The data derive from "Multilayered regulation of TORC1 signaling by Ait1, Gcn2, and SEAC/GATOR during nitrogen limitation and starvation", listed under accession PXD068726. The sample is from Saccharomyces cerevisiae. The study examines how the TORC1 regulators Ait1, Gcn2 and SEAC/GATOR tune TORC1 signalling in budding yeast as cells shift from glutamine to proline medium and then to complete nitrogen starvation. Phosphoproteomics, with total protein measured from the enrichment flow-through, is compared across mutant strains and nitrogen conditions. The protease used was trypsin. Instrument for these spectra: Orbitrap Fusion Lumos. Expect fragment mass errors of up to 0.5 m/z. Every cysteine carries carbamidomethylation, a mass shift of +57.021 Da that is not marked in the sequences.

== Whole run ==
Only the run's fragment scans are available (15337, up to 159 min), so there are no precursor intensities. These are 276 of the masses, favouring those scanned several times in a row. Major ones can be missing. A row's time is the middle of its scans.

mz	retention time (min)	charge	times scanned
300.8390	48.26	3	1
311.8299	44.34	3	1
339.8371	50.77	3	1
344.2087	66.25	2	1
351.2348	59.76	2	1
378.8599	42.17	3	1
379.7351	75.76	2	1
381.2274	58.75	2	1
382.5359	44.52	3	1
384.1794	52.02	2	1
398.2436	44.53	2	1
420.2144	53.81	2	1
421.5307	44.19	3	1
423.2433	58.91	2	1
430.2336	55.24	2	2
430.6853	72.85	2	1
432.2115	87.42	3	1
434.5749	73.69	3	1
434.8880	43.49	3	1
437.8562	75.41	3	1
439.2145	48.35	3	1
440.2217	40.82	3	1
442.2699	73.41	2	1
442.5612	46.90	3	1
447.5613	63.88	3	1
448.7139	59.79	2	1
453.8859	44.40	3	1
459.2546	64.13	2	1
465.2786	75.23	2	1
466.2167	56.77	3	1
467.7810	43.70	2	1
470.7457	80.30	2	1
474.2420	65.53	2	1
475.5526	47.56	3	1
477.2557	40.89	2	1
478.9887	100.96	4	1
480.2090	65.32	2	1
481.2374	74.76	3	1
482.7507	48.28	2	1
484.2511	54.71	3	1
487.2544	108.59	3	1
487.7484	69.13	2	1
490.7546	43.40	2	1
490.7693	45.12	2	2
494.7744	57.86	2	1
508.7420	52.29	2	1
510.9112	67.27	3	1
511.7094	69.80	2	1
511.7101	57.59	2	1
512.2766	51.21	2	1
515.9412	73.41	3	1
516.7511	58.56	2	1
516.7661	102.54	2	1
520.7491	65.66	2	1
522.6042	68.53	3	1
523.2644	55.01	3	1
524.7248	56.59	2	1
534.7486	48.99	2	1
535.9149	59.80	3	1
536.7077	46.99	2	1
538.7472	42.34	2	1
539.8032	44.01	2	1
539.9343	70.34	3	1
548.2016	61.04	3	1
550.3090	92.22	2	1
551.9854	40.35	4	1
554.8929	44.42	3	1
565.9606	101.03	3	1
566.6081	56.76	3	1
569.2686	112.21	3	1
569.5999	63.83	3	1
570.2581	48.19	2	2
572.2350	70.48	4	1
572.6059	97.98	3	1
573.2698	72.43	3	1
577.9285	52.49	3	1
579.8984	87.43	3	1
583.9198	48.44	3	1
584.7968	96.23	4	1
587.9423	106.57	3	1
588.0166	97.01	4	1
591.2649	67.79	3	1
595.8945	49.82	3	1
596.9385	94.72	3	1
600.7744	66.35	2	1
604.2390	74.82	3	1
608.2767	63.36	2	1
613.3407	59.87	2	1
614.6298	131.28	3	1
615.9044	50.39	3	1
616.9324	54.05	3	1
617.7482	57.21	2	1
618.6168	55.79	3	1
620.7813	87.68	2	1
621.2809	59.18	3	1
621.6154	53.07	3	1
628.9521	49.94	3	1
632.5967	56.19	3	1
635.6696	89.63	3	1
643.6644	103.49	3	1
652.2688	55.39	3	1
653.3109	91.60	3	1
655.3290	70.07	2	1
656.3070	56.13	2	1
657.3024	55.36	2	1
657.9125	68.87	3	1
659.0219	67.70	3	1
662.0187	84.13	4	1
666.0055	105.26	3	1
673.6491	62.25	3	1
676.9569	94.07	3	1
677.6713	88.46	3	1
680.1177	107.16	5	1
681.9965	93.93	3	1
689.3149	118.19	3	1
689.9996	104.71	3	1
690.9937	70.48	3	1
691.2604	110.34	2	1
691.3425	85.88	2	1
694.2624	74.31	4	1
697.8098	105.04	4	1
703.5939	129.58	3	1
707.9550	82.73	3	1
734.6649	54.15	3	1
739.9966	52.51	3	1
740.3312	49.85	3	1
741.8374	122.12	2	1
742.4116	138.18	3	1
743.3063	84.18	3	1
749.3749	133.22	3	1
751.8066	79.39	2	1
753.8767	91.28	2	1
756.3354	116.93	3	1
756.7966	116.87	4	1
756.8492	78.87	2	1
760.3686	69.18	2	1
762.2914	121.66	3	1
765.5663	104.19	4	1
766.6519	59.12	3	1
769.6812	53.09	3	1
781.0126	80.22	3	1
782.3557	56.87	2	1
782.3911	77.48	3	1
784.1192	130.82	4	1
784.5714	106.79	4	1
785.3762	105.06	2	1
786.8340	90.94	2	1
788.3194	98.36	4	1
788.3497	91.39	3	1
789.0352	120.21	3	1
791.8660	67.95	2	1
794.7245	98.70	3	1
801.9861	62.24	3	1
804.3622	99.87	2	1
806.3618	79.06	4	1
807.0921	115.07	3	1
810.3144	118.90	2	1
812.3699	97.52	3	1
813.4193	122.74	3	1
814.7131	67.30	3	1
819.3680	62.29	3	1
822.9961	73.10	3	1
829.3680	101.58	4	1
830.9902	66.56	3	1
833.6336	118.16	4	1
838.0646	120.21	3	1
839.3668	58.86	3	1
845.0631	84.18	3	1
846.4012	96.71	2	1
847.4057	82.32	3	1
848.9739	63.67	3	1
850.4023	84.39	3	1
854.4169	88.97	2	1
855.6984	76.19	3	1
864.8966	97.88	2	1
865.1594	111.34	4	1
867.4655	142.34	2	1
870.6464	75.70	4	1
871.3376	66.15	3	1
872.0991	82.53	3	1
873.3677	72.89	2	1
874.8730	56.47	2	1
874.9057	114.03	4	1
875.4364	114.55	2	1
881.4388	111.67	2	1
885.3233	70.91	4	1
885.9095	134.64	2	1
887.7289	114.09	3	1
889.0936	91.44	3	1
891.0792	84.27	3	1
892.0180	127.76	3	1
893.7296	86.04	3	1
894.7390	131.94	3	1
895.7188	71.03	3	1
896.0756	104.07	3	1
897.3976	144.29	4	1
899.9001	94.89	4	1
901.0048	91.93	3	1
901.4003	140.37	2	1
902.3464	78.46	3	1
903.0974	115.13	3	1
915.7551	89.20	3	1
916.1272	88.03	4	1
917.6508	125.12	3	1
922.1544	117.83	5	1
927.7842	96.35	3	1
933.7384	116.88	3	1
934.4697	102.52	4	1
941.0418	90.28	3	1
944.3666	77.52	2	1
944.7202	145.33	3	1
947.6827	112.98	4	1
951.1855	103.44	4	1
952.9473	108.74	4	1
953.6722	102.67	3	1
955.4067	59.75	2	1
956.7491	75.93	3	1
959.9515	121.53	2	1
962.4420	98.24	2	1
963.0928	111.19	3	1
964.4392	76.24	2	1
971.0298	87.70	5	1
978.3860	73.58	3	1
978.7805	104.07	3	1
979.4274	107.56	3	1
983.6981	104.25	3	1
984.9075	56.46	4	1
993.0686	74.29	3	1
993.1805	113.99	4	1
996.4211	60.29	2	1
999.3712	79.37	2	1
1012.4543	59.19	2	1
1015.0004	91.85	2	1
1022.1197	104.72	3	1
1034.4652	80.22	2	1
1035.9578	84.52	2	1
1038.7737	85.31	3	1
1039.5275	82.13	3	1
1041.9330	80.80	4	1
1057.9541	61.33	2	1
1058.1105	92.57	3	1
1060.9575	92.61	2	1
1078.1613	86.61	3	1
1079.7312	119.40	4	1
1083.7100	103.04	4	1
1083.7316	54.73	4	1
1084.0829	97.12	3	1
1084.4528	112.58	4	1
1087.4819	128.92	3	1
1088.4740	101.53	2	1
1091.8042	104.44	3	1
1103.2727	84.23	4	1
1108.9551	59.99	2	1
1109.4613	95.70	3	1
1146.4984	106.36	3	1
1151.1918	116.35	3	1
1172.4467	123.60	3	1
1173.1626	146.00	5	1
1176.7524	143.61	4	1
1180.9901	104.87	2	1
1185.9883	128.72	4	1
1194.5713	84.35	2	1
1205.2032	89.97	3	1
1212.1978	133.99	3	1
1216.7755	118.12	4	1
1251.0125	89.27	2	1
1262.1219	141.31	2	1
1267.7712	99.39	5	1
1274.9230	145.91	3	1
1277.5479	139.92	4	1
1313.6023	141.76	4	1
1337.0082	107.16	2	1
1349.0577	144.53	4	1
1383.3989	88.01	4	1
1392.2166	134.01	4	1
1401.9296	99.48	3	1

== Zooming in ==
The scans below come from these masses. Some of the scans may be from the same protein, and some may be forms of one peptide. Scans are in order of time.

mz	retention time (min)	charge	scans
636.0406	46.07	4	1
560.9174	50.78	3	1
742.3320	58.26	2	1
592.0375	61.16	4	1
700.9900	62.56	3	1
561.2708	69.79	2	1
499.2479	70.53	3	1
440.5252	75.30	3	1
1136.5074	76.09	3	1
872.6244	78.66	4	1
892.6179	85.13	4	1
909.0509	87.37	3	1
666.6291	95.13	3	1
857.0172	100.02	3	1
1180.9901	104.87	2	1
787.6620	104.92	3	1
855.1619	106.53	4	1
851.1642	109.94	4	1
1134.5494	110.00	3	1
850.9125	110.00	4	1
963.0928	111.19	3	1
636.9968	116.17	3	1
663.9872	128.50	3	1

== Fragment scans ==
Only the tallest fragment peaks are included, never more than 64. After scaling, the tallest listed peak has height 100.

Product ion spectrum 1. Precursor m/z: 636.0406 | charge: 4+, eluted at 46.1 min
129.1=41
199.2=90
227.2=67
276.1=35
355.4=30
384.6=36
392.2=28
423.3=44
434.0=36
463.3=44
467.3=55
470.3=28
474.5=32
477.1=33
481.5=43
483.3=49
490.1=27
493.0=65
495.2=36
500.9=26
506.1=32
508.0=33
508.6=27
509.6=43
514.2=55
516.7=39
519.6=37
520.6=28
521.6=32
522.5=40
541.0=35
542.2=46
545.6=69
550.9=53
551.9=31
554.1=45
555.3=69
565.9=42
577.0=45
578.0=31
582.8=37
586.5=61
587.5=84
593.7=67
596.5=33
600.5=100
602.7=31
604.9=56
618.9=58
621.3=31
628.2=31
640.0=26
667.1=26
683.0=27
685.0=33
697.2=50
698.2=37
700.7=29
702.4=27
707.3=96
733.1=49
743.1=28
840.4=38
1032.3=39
Best match: IITTHTPHSS[+79.9663]KEPS[+79.9663]PAPHSNDK, very low / IITTHTPHS[+79.9663]SKEPS[+79.9663]PAPHSNDK, very low / IITTHT[+79.9663]PHSSKEPS[+79.9663]PAPHSNDK, very low
Same sequence; the site is what is uncertain.
Peak identities for the leading candidate:
129.1: y1-H2O
199.2: a2
227.2: b2
463.3: y4
600.5: y5
697.2: y6
707.3: b12 2+
1032.3: y9

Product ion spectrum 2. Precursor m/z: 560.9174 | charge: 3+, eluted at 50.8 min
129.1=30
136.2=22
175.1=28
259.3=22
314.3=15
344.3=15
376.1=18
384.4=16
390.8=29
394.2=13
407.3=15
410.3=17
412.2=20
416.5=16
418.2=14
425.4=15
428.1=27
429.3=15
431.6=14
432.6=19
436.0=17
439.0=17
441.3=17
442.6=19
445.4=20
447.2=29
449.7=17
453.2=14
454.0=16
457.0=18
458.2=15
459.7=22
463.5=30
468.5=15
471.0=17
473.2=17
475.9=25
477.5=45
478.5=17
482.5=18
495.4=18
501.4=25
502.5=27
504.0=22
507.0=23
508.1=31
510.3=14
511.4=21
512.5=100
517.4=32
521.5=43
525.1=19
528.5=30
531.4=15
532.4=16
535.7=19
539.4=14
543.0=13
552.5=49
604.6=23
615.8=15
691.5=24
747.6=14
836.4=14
Best match: TSNYDANGS[+79.9663]SSTIKR, low / TS[+79.9663]NYDANGSSSTIKR, very low / T[+79.9663]SNYDANGSSSTIKR, very low / TSNYDANGSS[+79.9663]STIKR, very low
Same sequence; the site is what is uncertain.
Peak identities for the leading candidate:
136.2: Imm-Y
175.1: y1
412.2: b8 2+
416.5: y3
517.4: y4
528.5: precursor-H3PO4 3+
539.4: b10 2+
604.6: y5
691.5: y6

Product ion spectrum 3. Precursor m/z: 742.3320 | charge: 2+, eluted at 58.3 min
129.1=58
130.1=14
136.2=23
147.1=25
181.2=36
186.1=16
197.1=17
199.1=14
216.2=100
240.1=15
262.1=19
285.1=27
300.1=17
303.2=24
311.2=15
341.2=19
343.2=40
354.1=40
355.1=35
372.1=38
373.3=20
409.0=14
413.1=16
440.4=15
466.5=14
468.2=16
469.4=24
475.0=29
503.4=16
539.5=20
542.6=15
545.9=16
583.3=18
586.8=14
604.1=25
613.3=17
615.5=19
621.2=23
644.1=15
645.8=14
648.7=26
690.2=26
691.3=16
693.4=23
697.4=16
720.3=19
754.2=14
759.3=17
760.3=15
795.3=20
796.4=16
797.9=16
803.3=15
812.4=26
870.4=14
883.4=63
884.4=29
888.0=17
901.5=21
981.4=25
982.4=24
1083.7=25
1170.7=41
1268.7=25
Best match: SQSSIADNNGS[+79.9663]PVK, high
Peak identities:
129.1: y1-H2O
147.1: y1
199.1: b2-NH3
216.2: b2
285.1: b3-H2O
303.2: b3
343.2: y3
372.1: b4-H2O
503.4: b5
583.3: y6-H3PO4
693.4: precursor-H3PO4 2+
697.4: y7-H3PO4
795.3: y7
803.3: b8
812.4: y8-H3PO4
883.4: y9-H3PO4
884.4: y9-H3PO4 M+1
981.4: y9
1268.7: y12

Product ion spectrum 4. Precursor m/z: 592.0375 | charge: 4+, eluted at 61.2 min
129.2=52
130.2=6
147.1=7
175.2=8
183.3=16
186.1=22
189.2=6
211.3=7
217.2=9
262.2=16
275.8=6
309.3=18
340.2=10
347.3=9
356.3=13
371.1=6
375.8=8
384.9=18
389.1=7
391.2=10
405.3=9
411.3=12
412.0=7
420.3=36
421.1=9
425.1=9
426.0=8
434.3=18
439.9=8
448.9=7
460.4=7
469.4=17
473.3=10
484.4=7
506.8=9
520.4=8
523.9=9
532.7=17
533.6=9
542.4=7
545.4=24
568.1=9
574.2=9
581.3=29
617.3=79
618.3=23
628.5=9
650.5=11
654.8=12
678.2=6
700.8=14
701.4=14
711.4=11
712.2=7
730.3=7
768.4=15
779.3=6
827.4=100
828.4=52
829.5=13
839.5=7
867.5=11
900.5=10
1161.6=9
Best match: RKLS[+79.9663]EDGVTDGDGKPIPESER, high
Peak identities:
129.2: a1
175.2: y1
309.3: y5 2+
356.3: b6-H3PO4 2+
384.9: b7-H3PO4 2+
391.2: y3
405.3: b6 2+
506.8: y9 2+
520.4: y4
542.4: b10-H3PO4 2+
617.3: y5
618.3: y5 M+1
628.5: b12-H3PO4 2+
650.5: y12 2+
700.8: y13 2+
711.4: b6-H3PO4
730.3: y6
768.4: b7-H3PO4
779.3: y15 2+
827.4: y7
828.4: y7 M+1
867.5: b8-H3PO4

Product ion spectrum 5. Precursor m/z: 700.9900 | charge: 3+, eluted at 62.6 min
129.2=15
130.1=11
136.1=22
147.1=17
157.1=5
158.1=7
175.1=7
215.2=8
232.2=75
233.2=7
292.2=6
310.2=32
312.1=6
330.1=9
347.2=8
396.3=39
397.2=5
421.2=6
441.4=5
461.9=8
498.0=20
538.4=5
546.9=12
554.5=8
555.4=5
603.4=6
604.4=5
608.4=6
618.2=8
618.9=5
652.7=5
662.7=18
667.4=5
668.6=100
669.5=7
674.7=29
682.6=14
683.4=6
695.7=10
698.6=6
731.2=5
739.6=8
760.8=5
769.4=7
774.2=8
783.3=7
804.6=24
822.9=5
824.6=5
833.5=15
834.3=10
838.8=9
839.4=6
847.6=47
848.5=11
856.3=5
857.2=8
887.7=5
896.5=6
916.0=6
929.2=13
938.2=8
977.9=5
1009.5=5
Best match: RLGS[+79.9663]PDRDDIQQNSEYK, high
Peak identities:
129.2: a1 or y1-H2O
136.1: Imm-Y
147.1: y1
292.2: y2-H2O
310.2: y2
396.3: b4-H3PO4
397.2: b4-H3PO4 M+1
421.2: y3-H2O
498.0: b9-H3PO4 2+
546.9: b9 2+
554.5: b10-H3PO4 2+ or y9-NH3 2+
603.4: b10 2+
608.4: b6-H3PO4
618.2: b11-H3PO4 2+
667.4: b11 2+
668.6: precursor-H3PO4 3+
682.6: b12-H3PO4 2+
739.6: b13-H3PO4 2+
804.6: y13 2+
847.6: b15-H3PO4 2+
929.2: b16-H3PO4 2+
977.9: b16 2+
1009.5: y8

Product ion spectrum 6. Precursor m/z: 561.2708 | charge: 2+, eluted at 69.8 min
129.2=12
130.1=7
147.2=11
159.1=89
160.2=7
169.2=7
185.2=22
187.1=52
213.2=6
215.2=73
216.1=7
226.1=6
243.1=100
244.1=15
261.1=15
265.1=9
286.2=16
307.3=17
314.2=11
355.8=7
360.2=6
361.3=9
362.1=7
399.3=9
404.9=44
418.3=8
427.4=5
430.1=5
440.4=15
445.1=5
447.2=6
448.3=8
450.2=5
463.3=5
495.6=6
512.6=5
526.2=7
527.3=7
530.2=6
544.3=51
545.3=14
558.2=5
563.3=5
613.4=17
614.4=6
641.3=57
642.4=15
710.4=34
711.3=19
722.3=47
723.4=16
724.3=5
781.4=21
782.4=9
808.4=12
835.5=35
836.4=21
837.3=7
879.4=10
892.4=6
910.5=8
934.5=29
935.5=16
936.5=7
Best match: IEAPS[+79.9663]PSVNK, high
Peak identities:
129.2: y1-H2O
147.2: y1
215.2: a2
243.1: b2
261.1: y2
286.2: a3
307.3: y6-H3PO4 2+
314.2: b3
355.8: y7-H3PO4 2+
360.2: y3
404.9: y7 2+
430.1: y4-NH3
440.4: y8 2+
447.2: y4
526.2: y5-H2O
544.3: y5
545.3: y5 M+1
613.4: y6-H3PO4
614.4: y6-H3PO4 M+1
710.4: y7-H3PO4
781.4: y8-H3PO4
782.4: y8-H3PO4 M+1
808.4: y7
879.4: y8
910.5: y9-H3PO4

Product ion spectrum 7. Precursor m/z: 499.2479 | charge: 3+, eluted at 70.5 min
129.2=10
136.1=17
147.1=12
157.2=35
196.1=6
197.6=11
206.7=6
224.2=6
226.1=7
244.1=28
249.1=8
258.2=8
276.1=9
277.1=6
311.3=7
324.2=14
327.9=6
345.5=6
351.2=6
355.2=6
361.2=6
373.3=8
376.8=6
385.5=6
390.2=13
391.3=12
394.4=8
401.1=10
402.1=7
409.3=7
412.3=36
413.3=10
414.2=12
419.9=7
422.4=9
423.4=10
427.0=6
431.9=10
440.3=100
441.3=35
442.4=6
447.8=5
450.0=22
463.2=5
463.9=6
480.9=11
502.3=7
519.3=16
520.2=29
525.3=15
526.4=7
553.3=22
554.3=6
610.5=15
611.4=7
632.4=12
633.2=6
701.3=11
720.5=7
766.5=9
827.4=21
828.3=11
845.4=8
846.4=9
Best match: RSPVIGSS[+79.9663]LENEK, low / RSPVIGS[+79.9663]SLENEK, low
Same sequence; the site is what is uncertain.
Peak identities for the leading candidate:
129.2: a1
147.1: y1
226.1: b2-H2O
244.1: b2
258.2: y2-H2O
276.1: y2
324.2: b3-NH3
351.2: y6-H3PO4 2+
390.2: y3
412.3: a4
423.4: y8-H3PO4 2+
440.3: b4
441.3: b4 M+1
502.3: y4-NH3
519.3: y4
553.3: b5
554.3: b5 M+1
632.4: y5
633.2: y5 M+1
766.5: b8-H3PO4
845.4: y8-H3PO4
846.4: b8-H2O

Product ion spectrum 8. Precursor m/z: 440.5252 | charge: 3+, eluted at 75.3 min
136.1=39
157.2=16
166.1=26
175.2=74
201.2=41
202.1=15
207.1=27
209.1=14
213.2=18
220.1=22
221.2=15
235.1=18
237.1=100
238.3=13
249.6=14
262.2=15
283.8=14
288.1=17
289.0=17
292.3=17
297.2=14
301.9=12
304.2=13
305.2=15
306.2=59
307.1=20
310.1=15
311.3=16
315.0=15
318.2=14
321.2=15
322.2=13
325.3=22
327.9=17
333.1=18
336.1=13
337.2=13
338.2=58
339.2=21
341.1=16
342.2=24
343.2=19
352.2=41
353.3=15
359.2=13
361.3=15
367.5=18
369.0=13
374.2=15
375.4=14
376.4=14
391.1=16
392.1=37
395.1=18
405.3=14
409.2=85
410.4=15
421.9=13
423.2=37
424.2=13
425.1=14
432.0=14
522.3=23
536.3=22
Best match: no confident match

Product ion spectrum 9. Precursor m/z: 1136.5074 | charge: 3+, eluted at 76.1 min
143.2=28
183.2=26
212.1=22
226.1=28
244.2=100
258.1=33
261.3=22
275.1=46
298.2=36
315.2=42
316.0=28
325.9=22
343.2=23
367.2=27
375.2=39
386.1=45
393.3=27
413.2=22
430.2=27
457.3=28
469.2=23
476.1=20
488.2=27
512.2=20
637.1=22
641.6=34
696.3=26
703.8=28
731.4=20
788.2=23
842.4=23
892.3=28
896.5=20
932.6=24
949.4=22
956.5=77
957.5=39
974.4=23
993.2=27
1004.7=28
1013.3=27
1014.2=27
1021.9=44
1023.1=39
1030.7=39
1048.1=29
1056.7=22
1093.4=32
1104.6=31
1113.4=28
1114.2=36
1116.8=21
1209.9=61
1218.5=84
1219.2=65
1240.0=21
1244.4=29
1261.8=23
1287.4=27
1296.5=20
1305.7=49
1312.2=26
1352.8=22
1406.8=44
Best match: AADQADESSPLLS[+79.9663]PSNSNHPSEHPQQDLNNK, fairly high / AADQADESS[+79.9663]PLLSPSNSNHPSEHPQQDLNNK, very low
Same sequence; the site is what is uncertain.
Peak identities for the leading candidate:
143.2: b2
258.1: b3
261.3: y2
375.2: y3
386.1: b4
430.2: y7 2+
457.3: b5
488.2: y4
703.8: y12 2+
731.4: y6
788.2: b8
842.4: y7-NH3
956.5: y8
957.5: y8 M+1
974.4: b27 3+
1021.9: y18 2+
1056.7: y19-H3PO4 2+ or y29-H3PO4 3+
1093.4: y9 or b21 2+
1218.5: y21 2+
1261.8: y23-H3PO4 2+
1406.8: y12

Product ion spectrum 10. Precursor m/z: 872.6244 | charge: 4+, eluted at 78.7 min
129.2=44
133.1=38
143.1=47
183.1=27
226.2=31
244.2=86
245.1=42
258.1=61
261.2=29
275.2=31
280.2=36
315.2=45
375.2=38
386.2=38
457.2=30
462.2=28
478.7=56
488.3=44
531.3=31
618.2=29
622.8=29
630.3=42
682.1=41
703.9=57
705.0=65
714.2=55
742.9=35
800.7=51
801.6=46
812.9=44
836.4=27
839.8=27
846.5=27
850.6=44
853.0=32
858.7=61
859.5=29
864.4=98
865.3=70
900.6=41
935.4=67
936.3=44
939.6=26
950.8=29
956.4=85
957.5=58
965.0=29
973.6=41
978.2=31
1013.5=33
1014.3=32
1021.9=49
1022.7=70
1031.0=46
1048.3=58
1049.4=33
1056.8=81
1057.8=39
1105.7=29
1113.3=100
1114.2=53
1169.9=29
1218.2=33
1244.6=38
Relative to scan 9, the neutral mass is about 79.97 Da heavier. Shared peaks include that scan's b3, b4, b5, y2, y3, y4, y8 and y18 2+.
Best match: AADQADESS[+79.9663]PLLS[+79.9663]PSNSNHPSEHPQQDLNNK, low / AADQADES[+79.9663]SPLLS[+79.9663]PSNSNHPSEHPQQDLNNK, very low / AADQADESS[+79.9663]PLLSPSNS[+79.9663]NHPSEHPQQDLNNK, very low / AADQADESS[+79.9663]PLLSPS[+79.9663]NSNHPSEHPQQDLNNK, very low
Same sequence; the site is what is uncertain.
Peak identities for the leading candidate:
129.2: y1-H2O
143.1: b2
258.1: b3
261.2: y2
375.2: y3
386.2: b4
457.2: b5
488.3: y4
956.4: y8
957.5: y8 M+1
973.6: y17 2+
1021.9: y18 2+
1105.7: y19 2+
1169.9: y21-H3PO4 2+

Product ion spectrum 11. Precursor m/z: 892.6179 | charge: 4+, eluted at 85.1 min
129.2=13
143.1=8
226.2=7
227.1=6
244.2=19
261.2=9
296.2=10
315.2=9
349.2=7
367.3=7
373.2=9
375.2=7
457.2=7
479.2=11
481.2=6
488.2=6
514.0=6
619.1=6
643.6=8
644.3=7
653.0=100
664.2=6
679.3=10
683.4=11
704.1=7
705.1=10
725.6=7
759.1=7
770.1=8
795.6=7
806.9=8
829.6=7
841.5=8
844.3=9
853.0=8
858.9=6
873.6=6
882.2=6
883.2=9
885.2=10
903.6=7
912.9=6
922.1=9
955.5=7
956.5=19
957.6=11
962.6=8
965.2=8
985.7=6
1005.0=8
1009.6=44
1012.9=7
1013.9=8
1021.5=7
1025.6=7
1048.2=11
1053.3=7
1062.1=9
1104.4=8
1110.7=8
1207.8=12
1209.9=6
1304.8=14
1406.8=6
Best match: AADQADESS[+79.9663]PLLS[+79.9663]PSNS[+79.9663]NHPSEHPQQDLNNK, very low / AADQADESS[+79.9663]PLLS[+79.9663]PS[+79.9663]NSNHPSEHPQQDLNNK, very low / AADQADES[+79.9663]SPLLS[+79.9663]PSNS[+79.9663]NHPSEHPQQDLNNK, very low / AADQADESS[+79.9663]PLLS[+79.9663]PSNSNHPS[+79.9663]EHPQQDLNNK, very low
Same sequence; the site is what is uncertain.
Peak identities for the leading candidate:
129.2: y1-H2O
143.1: b2
244.2: y2-NH3
261.2: y2
375.2: y3
457.2: b5
479.2: y8 2+
488.2: y4
643.6: y17-H3PO4 3+
683.4: b7-H2O
704.1: y12 2+
829.6: y14 2+
841.5: y7-H2O
912.9: y15 2+
956.5: y8
957.6: y8 M+1
1013.9: y17 2+
1062.1: y18 2+
1104.4: y28 3+
1209.9: y21-H3PO4 2+
1406.8: y12

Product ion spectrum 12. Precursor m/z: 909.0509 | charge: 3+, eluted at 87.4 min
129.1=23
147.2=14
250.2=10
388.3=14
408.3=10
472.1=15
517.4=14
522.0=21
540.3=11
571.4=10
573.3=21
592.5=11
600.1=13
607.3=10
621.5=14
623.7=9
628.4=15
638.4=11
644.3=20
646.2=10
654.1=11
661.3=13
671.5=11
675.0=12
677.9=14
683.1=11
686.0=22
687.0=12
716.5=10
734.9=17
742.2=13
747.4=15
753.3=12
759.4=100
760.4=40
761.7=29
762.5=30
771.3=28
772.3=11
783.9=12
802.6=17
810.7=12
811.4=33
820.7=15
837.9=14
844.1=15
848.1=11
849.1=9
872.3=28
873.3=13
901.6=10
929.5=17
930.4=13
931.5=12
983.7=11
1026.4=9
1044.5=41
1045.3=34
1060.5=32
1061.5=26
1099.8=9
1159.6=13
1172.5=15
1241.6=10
Best match: RDAETADIGDQS[+79.9663]EVES[+79.9663]DTEELKK, fairly high
Peak identities:
129.1: a1 or y1-H2O
147.2: y1
388.3: y3
472.1: b4
517.4: y4
573.3: b5
621.5: b12-H3PO4 2+
628.4: y5-H2O
644.3: b6
686.0: b13-H3PO4 2+
734.9: b13 2+
747.4: y6
759.4: b7
760.4: b7 M+1
762.5: y20-H3PO4 3+
872.3: b8
873.3: b8 M+1
929.5: b9
930.4: b9 M+1
1026.4: b10-H2O
1044.5: b10
1045.3: b10 M+1
1060.5: y9-H3PO4
1061.5: y9-H3PO4 M+1
1159.6: y10-H3PO4
1172.5: b11

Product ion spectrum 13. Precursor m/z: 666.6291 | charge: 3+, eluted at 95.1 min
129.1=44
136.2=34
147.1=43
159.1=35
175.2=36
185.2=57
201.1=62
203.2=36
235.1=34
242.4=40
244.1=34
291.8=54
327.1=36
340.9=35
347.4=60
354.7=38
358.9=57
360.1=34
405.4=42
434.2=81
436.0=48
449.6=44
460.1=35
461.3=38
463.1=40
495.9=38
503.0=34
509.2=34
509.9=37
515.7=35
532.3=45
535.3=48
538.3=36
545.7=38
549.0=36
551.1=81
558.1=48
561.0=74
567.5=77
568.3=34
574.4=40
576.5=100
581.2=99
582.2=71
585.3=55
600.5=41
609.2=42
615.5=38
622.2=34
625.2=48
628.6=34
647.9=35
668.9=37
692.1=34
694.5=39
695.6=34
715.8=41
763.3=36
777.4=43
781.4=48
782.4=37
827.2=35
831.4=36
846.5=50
Best match: SDDRESSSS[+79.9663]NASLFSSIK via the M+1 peak, very low / S[+79.9663]DDRESSSSNASLFSSIK via the M+1 peak, very low / SDDRESSS[+79.9663]SNASLFSSIK via the M+1 peak, very low / SDDRES[+79.9663]SSSNASLFSSIK via the M+1 peak, very low
Same sequence; the site is what is uncertain.
Peak identities for the leading candidate:
147.1: y1
434.2: y4
567.5: y10 2+
581.2: y5
694.5: y6
781.4: y7

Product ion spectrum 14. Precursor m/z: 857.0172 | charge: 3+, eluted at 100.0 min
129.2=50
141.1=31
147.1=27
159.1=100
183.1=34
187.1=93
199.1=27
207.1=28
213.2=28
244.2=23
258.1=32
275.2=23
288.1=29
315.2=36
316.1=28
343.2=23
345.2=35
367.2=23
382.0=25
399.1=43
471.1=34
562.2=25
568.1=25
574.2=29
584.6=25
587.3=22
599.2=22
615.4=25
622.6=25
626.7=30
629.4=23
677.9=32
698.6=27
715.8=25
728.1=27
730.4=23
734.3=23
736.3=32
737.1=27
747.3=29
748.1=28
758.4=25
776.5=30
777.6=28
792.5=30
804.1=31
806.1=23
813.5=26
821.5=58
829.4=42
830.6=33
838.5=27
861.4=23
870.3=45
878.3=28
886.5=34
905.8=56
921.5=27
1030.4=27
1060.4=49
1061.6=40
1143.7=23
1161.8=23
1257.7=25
Best match: DAETADIGDQS[+79.9663]EVES[+79.9663]DTEELKK, medium / DAETADIGDQS[+79.9663]EVESDT[+79.9663]EELKK, very low
Same sequence; the site is what is uncertain.
Peak identities for the leading candidate:
147.1: y1
159.1: a2
187.1: b2
275.2: y2
288.1: a3
399.1: b4-H2O
629.4: y5-NH3 or y10 2+
730.4: y6-NH3
747.3: y6
792.5: y13-H3PO4 2+
870.3: b9-H2O
878.3: y15-H3PO4 2+
1060.4: y9-H3PO4
1061.6: y9-H3PO4 M+1
1257.7: y10

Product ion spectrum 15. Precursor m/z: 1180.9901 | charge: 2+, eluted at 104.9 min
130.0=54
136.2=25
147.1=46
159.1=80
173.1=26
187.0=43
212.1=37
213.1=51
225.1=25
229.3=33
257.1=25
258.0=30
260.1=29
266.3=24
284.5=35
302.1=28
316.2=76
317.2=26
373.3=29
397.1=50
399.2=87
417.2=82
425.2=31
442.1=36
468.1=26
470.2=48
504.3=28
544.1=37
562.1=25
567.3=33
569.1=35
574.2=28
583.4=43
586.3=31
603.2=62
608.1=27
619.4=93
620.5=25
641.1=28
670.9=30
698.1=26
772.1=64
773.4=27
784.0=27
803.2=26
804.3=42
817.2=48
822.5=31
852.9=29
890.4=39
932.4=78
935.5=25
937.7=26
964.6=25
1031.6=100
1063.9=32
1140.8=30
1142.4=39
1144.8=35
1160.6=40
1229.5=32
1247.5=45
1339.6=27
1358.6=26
Best match: DAETADIGDQSEVES[+79.9663]DTEELK, fairly high / DAETADIGDQSEVESDT[+79.9663]EELK, very low
Same sequence; the site is what is uncertain.
Peak identities for the leading candidate:
147.1: y1
159.1: a2
187.0: b2
260.1: y2
316.2: b3
399.2: b4-H2O
417.2: b4
470.2: b5-H2O
603.2: b6
619.4: y5
620.5: y5 M+1
773.4: b8
932.4: y8-H3PO4
937.7: y16 2+
1160.6: y10-H3PO4
1247.5: y11-H3PO4

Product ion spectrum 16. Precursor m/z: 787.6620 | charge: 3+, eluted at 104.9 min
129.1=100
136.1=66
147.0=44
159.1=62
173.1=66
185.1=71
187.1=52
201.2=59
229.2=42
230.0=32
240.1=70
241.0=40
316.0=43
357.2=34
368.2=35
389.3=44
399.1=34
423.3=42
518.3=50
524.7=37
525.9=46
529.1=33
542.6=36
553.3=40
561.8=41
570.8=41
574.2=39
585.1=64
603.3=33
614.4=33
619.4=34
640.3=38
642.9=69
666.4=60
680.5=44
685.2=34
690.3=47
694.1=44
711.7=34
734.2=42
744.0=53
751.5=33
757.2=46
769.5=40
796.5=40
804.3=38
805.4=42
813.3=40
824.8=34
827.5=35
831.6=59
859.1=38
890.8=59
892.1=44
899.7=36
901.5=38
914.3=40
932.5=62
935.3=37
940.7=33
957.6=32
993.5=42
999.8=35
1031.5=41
Same neutral mass as scan 15, in a different charge state and at about the same time. Recurring here: that scan's b2, b3, b6, y1 and y5.
Best match: DAETADIGDQSEVES[+79.9663]DTEELK, fairly high
Peak identities:
147.0: y1
159.1: a2
187.1: b2
316.0: b3
389.3: y3
518.3: y4
603.3: b6
619.4: y5
666.4: b13 2+
734.2: y6
901.5: y7
1031.5: y9-H3PO4

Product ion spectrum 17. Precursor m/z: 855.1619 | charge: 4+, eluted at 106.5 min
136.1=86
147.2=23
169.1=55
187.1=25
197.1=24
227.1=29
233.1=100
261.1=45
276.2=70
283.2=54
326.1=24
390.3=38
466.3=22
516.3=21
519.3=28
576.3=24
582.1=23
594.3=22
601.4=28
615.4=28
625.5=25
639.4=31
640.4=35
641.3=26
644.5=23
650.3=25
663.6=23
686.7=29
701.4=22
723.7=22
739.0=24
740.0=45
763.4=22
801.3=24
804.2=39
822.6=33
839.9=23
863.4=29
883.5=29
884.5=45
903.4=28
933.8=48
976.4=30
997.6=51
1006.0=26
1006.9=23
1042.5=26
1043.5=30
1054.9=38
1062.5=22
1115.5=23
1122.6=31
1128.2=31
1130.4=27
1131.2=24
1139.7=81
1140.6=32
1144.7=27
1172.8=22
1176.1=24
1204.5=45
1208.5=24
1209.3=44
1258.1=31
Best match: M[+15.9949]LEEGNNVYEIQDLEKRS[+79.9663]PVIGSSLENEK via the M+1 peak, high
Peak identities:
136.1: Imm-Y
147.2: y1
233.1: a2
261.1: b2
276.2: y2
390.3: y3
519.3: y4 or b4
576.3: b5
615.4: y5-NH3
701.4: y6-H2O
763.4: y14-H3PO4 2+
804.2: b7
863.4: y8
884.5: y16-H3PO4 2+
903.4: b8
933.8: y16 2+
976.4: y9
1006.0: y18-H3PO4 2+
1054.9: y18 2+
1122.6: b19-H3PO4 2+
1176.1: y20 2+

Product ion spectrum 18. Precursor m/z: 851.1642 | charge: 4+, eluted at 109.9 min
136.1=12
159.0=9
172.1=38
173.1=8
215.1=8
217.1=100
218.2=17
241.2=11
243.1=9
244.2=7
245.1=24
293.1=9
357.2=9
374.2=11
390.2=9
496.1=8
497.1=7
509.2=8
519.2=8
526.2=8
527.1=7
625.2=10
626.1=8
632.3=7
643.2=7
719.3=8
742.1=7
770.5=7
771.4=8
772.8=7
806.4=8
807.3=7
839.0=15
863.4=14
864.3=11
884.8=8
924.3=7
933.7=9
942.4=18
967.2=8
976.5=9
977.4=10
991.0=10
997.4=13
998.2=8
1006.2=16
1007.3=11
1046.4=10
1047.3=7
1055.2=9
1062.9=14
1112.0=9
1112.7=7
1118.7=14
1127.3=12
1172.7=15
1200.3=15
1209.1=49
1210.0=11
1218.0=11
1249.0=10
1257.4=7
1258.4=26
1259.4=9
Best match: MLEEGNNVYEIQDLEKRS[+79.9663]PVIGSSLENEK via the M+1 peak, high
Peak identities:
136.1: Imm-Y
217.1: a2
245.1: b2
374.2: b3
390.2: y3
519.2: y4
632.3: y5
719.3: y6
771.4: b7-NH3
806.4: y7
839.0: y21 3+
863.4: y8
884.8: y16-H3PO4 2+
933.7: y16 2+
967.2: y25 3+
976.5: y9
991.0: y17 2+
1006.2: y18-H3PO4 2+
1055.2: y18 2+
1062.9: y19-H3PO4 2+
1112.0: y19 2+
1127.3: y20-H3PO4 2+
1172.7: y11
1209.1: y21-H3PO4 2+

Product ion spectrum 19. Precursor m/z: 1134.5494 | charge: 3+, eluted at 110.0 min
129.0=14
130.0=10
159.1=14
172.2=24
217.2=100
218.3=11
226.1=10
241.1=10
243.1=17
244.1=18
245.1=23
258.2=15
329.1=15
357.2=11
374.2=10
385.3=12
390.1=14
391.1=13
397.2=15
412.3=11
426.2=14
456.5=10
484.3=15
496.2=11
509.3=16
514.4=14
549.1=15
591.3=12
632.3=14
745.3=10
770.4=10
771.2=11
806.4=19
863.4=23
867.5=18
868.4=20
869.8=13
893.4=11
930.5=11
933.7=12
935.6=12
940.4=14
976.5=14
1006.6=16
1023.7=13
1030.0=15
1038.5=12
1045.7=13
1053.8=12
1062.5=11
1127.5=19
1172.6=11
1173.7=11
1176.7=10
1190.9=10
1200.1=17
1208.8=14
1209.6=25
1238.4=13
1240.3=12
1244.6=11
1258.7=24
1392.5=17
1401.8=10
Best match: MLEEGNNVYEIQDLEKRS[+79.9663]PVIGSSLENEK via the M+1 peak, fairly high
Peak identities:
217.2: a2
245.1: b2
258.2: y2-H2O
374.2: b3
390.1: y3
632.3: y5
771.2: b7-NH3
806.4: y7
863.4: y8
933.7: y16 2+
976.5: y9
1062.5: y19-H3PO4 2+
1172.6: y11
1208.8: y21-H3PO4 2+

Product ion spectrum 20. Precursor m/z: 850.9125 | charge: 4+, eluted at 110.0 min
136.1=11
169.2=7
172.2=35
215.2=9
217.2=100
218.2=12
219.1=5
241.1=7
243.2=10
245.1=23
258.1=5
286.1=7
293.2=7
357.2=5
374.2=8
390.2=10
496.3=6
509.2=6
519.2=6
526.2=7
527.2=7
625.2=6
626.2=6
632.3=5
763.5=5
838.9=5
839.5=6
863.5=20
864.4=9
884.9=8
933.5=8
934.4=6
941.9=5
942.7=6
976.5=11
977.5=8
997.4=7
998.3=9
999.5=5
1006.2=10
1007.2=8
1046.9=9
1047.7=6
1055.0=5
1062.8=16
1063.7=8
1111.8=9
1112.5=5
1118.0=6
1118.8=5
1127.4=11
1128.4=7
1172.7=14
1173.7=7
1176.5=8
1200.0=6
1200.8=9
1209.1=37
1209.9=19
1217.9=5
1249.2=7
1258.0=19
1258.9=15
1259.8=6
Best match: MLEEGNNVYEIQDLEKRS[+79.9663]PVIGSSLENEK, high
Peak identities:
136.1: Imm-Y
217.2: a2
245.1: b2
258.1: y2-H2O
374.2: b3
390.2: y3
519.2: y4
632.3: y5
763.5: y14-H3PO4 2+
863.5: y8
864.4: y8 M+1
933.5: y16 2+
976.5: y9
977.5: y9 M+1
1006.2: y18-H3PO4 2+
1055.0: y18 2+
1062.8: y19-H3PO4 2+
1111.8: y19 2+
1127.4: y20-H3PO4 2+
1172.7: y11
1173.7: y11 M+1
1209.1: y21-H3PO4 2+
1258.0: y21 2+ or y22-H3PO4 2+

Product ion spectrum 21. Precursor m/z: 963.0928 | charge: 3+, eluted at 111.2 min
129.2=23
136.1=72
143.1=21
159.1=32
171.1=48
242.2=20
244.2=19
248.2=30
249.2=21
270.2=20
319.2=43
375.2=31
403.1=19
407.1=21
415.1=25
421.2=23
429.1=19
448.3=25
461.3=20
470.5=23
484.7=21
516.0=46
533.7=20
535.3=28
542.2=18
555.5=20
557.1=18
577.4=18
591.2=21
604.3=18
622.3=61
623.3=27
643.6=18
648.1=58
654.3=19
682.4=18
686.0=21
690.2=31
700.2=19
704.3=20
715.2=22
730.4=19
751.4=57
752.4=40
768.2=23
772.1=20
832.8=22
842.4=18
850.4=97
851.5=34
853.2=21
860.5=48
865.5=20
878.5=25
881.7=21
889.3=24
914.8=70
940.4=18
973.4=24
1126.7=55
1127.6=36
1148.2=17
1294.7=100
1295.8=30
Best match: VAASETFT[+79.9663]ATSEDDQQYIVESSEATK, very low / VAASET[+79.9663]FTATSEDDQQYIVESSEATK, very low / VAAS[+79.9663]ETFTATSEDDQQYIVESSEATK, very low / VAASETFTATS[+79.9663]EDDQQYIVESSEATK, very low
Same sequence; the site is what is uncertain.
Peak identities for the leading candidate:
129.2: y1-H2O
136.1: Imm-Y
143.1: a2
171.1: b2
242.2: b3
248.2: y2
319.2: y3
448.3: y4
535.3: y5
604.3: y6-H2O
622.3: y6
623.3: y6 M+1
704.3: b14-H3PO4 2+
751.4: y7
850.4: y8
851.5: y8 M+1
914.8: y16 2+
940.4: b9-H2O
1126.7: y10
1127.6: y10 M+1

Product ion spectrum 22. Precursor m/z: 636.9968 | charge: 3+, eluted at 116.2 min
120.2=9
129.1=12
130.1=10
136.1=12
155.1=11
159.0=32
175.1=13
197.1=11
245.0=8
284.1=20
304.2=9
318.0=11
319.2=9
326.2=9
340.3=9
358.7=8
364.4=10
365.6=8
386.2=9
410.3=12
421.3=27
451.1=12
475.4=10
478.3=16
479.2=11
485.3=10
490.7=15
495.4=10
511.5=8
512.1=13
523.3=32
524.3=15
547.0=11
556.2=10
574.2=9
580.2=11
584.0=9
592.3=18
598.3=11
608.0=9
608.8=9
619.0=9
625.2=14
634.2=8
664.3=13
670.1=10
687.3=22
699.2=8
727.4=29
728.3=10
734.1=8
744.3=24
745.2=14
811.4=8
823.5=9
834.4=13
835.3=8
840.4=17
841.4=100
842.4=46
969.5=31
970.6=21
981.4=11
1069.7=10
Best match: HGSQLFGLEVPGYVYSR, high
Peak identities:
120.2: Imm-F
136.1: Imm-Y
175.1: y1
364.4: b7 2+
410.3: b4
485.3: b9 2+
523.3: b5
524.3: y4
592.3: y10 2+
687.3: y5
727.4: b7
728.3: b7 M+1
734.1: b14-H2O 2+
744.3: y6
745.2: y6 M+1
823.5: y7-H2O or b8-NH3
840.4: b8
841.4: y7
842.4: y7 M+1
969.5: b9
970.6: b9 M+1
1069.7: y9

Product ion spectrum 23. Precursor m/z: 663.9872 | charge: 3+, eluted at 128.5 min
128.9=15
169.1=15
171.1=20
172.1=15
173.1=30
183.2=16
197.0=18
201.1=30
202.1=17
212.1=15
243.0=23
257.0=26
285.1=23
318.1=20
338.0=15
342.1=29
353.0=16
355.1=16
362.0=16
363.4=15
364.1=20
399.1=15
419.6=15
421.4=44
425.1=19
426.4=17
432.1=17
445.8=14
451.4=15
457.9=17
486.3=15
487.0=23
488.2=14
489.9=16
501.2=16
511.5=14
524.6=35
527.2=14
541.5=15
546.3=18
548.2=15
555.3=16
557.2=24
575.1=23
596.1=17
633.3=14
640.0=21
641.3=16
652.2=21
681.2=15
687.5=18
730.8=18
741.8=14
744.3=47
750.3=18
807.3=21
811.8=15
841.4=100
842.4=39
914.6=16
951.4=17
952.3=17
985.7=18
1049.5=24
Best match: HGS[+79.9663]QLFGLEVPGYVYSR via the M+1 peak, high
Peak identities:
355.1: b7-H3PO4 2+
362.0: b3
421.4: y7 2+
425.1: y3
687.5: y5
744.3: y6
750.3: b6
807.3: b7
841.4: y7
842.4: y7 M+1
951.4: b9-H3PO4
1049.5: b9

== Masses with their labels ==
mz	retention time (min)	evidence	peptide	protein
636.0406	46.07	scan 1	IITTHTPHSS[+79.9663]KEPS[+79.9663]PAPHSNDK (only a guess)	MAM3, if the peptide is right
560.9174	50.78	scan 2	TSNYDANGS[+79.9663]SSTIKR (site uncertain)	MAM3
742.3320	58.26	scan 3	SQSSIADNNGS[+79.9663]PVK	NET1
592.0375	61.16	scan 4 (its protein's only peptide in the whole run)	RKLS[+79.9663]EDGVTDGDGKPIPESER	RSC3 (rests on one peptide)
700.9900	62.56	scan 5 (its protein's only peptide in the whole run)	RLGS[+79.9663]PDRDDIQQNSEYK	ELP4 (rests on one peptide)
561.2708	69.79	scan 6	IEAPS[+79.9663]PSVNK	NET1
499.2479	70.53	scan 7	RSPVIGSS[+79.9663]LENEK (site uncertain)	FCY2
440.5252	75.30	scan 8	unknown	-
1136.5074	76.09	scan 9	AADQADESSPLLS[+79.9663]PSNSNHPSEHPQQDLNNK (site uncertain)	MAM3
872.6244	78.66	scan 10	AADQADESS[+79.9663]PLLS[+79.9663]PSNSNHPSEHPQQDLNNK (site uncertain)	MAM3
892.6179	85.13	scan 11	AADQADESS[+79.9663]PLLS[+79.9663]PSNS[+79.9663]NHPSEHPQQDLNNK (only a guess)	MAM3, if the peptide is right
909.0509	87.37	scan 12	RDAETADIGDQS[+79.9663]EVES[+79.9663]DTEELKK	MAK11
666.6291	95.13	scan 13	SDDRESSSS[+79.9663]NASLFSSIK via the M+1 peak (only a guess)	MAM3, if the peptide is right
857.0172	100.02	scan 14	DAETADIGDQS[+79.9663]EVES[+79.9663]DTEELKK (site uncertain)	MAK11
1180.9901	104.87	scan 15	DAETADIGDQSEVES[+79.9663]DTEELK (site uncertain)	MAK11
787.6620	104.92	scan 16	DAETADIGDQSEVES[+79.9663]DTEELK	MAK11
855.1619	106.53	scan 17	M[+15.9949]LEEGNNVYEIQDLEKRS[+79.9663]PVIGSSLENEK via the M+1 peak	FCY2
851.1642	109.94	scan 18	MLEEGNNVYEIQDLEKRS[+79.9663]PVIGSSLENEK via the M+1 peak	FCY2
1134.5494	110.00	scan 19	MLEEGNNVYEIQDLEKRS[+79.9663]PVIGSSLENEK via the M+1 peak	FCY2
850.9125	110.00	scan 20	MLEEGNNVYEIQDLEKRS[+79.9663]PVIGSSLENEK	FCY2
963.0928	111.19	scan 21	VAASETFT[+79.9663]ATSEDDQQYIVESSEATK (only a guess)	FCY2, if the peptide is right
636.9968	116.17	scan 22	HGSQLFGLEVPGYVYSR	MET17
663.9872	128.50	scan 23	HGS[+79.9663]QLFGLEVPGYVYSR via the M+1 peak	MET17

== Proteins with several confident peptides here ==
- Scans 2, 9 and 10: 2 peptides of Protein MAM3 (MAM3, Q12296). These scans cover residues 427-457 and 692-706 of its 706 residues. Scans 1, 11 and 13 may belong here too.
- Scans 3 and 6: 2 peptides of Nucleolar protein NET1 (NET1, P47035). These scans cover residues 437-450 and 1028-1037 of its 1189 residues.
- Scans 7, 17, 18, 19 and 20: 2 peptides of Purine-cytosine permease FCY2 (FCY2, P17064). These scans cover residues 1-29 of its 533 residues. Scan 21 may belong here too.
- Scans 12, 14, 15 and 16: 3 peptides of Protein MAK11 (MAK11, P20484). These scans cover residues 365-387 of its 414 residues.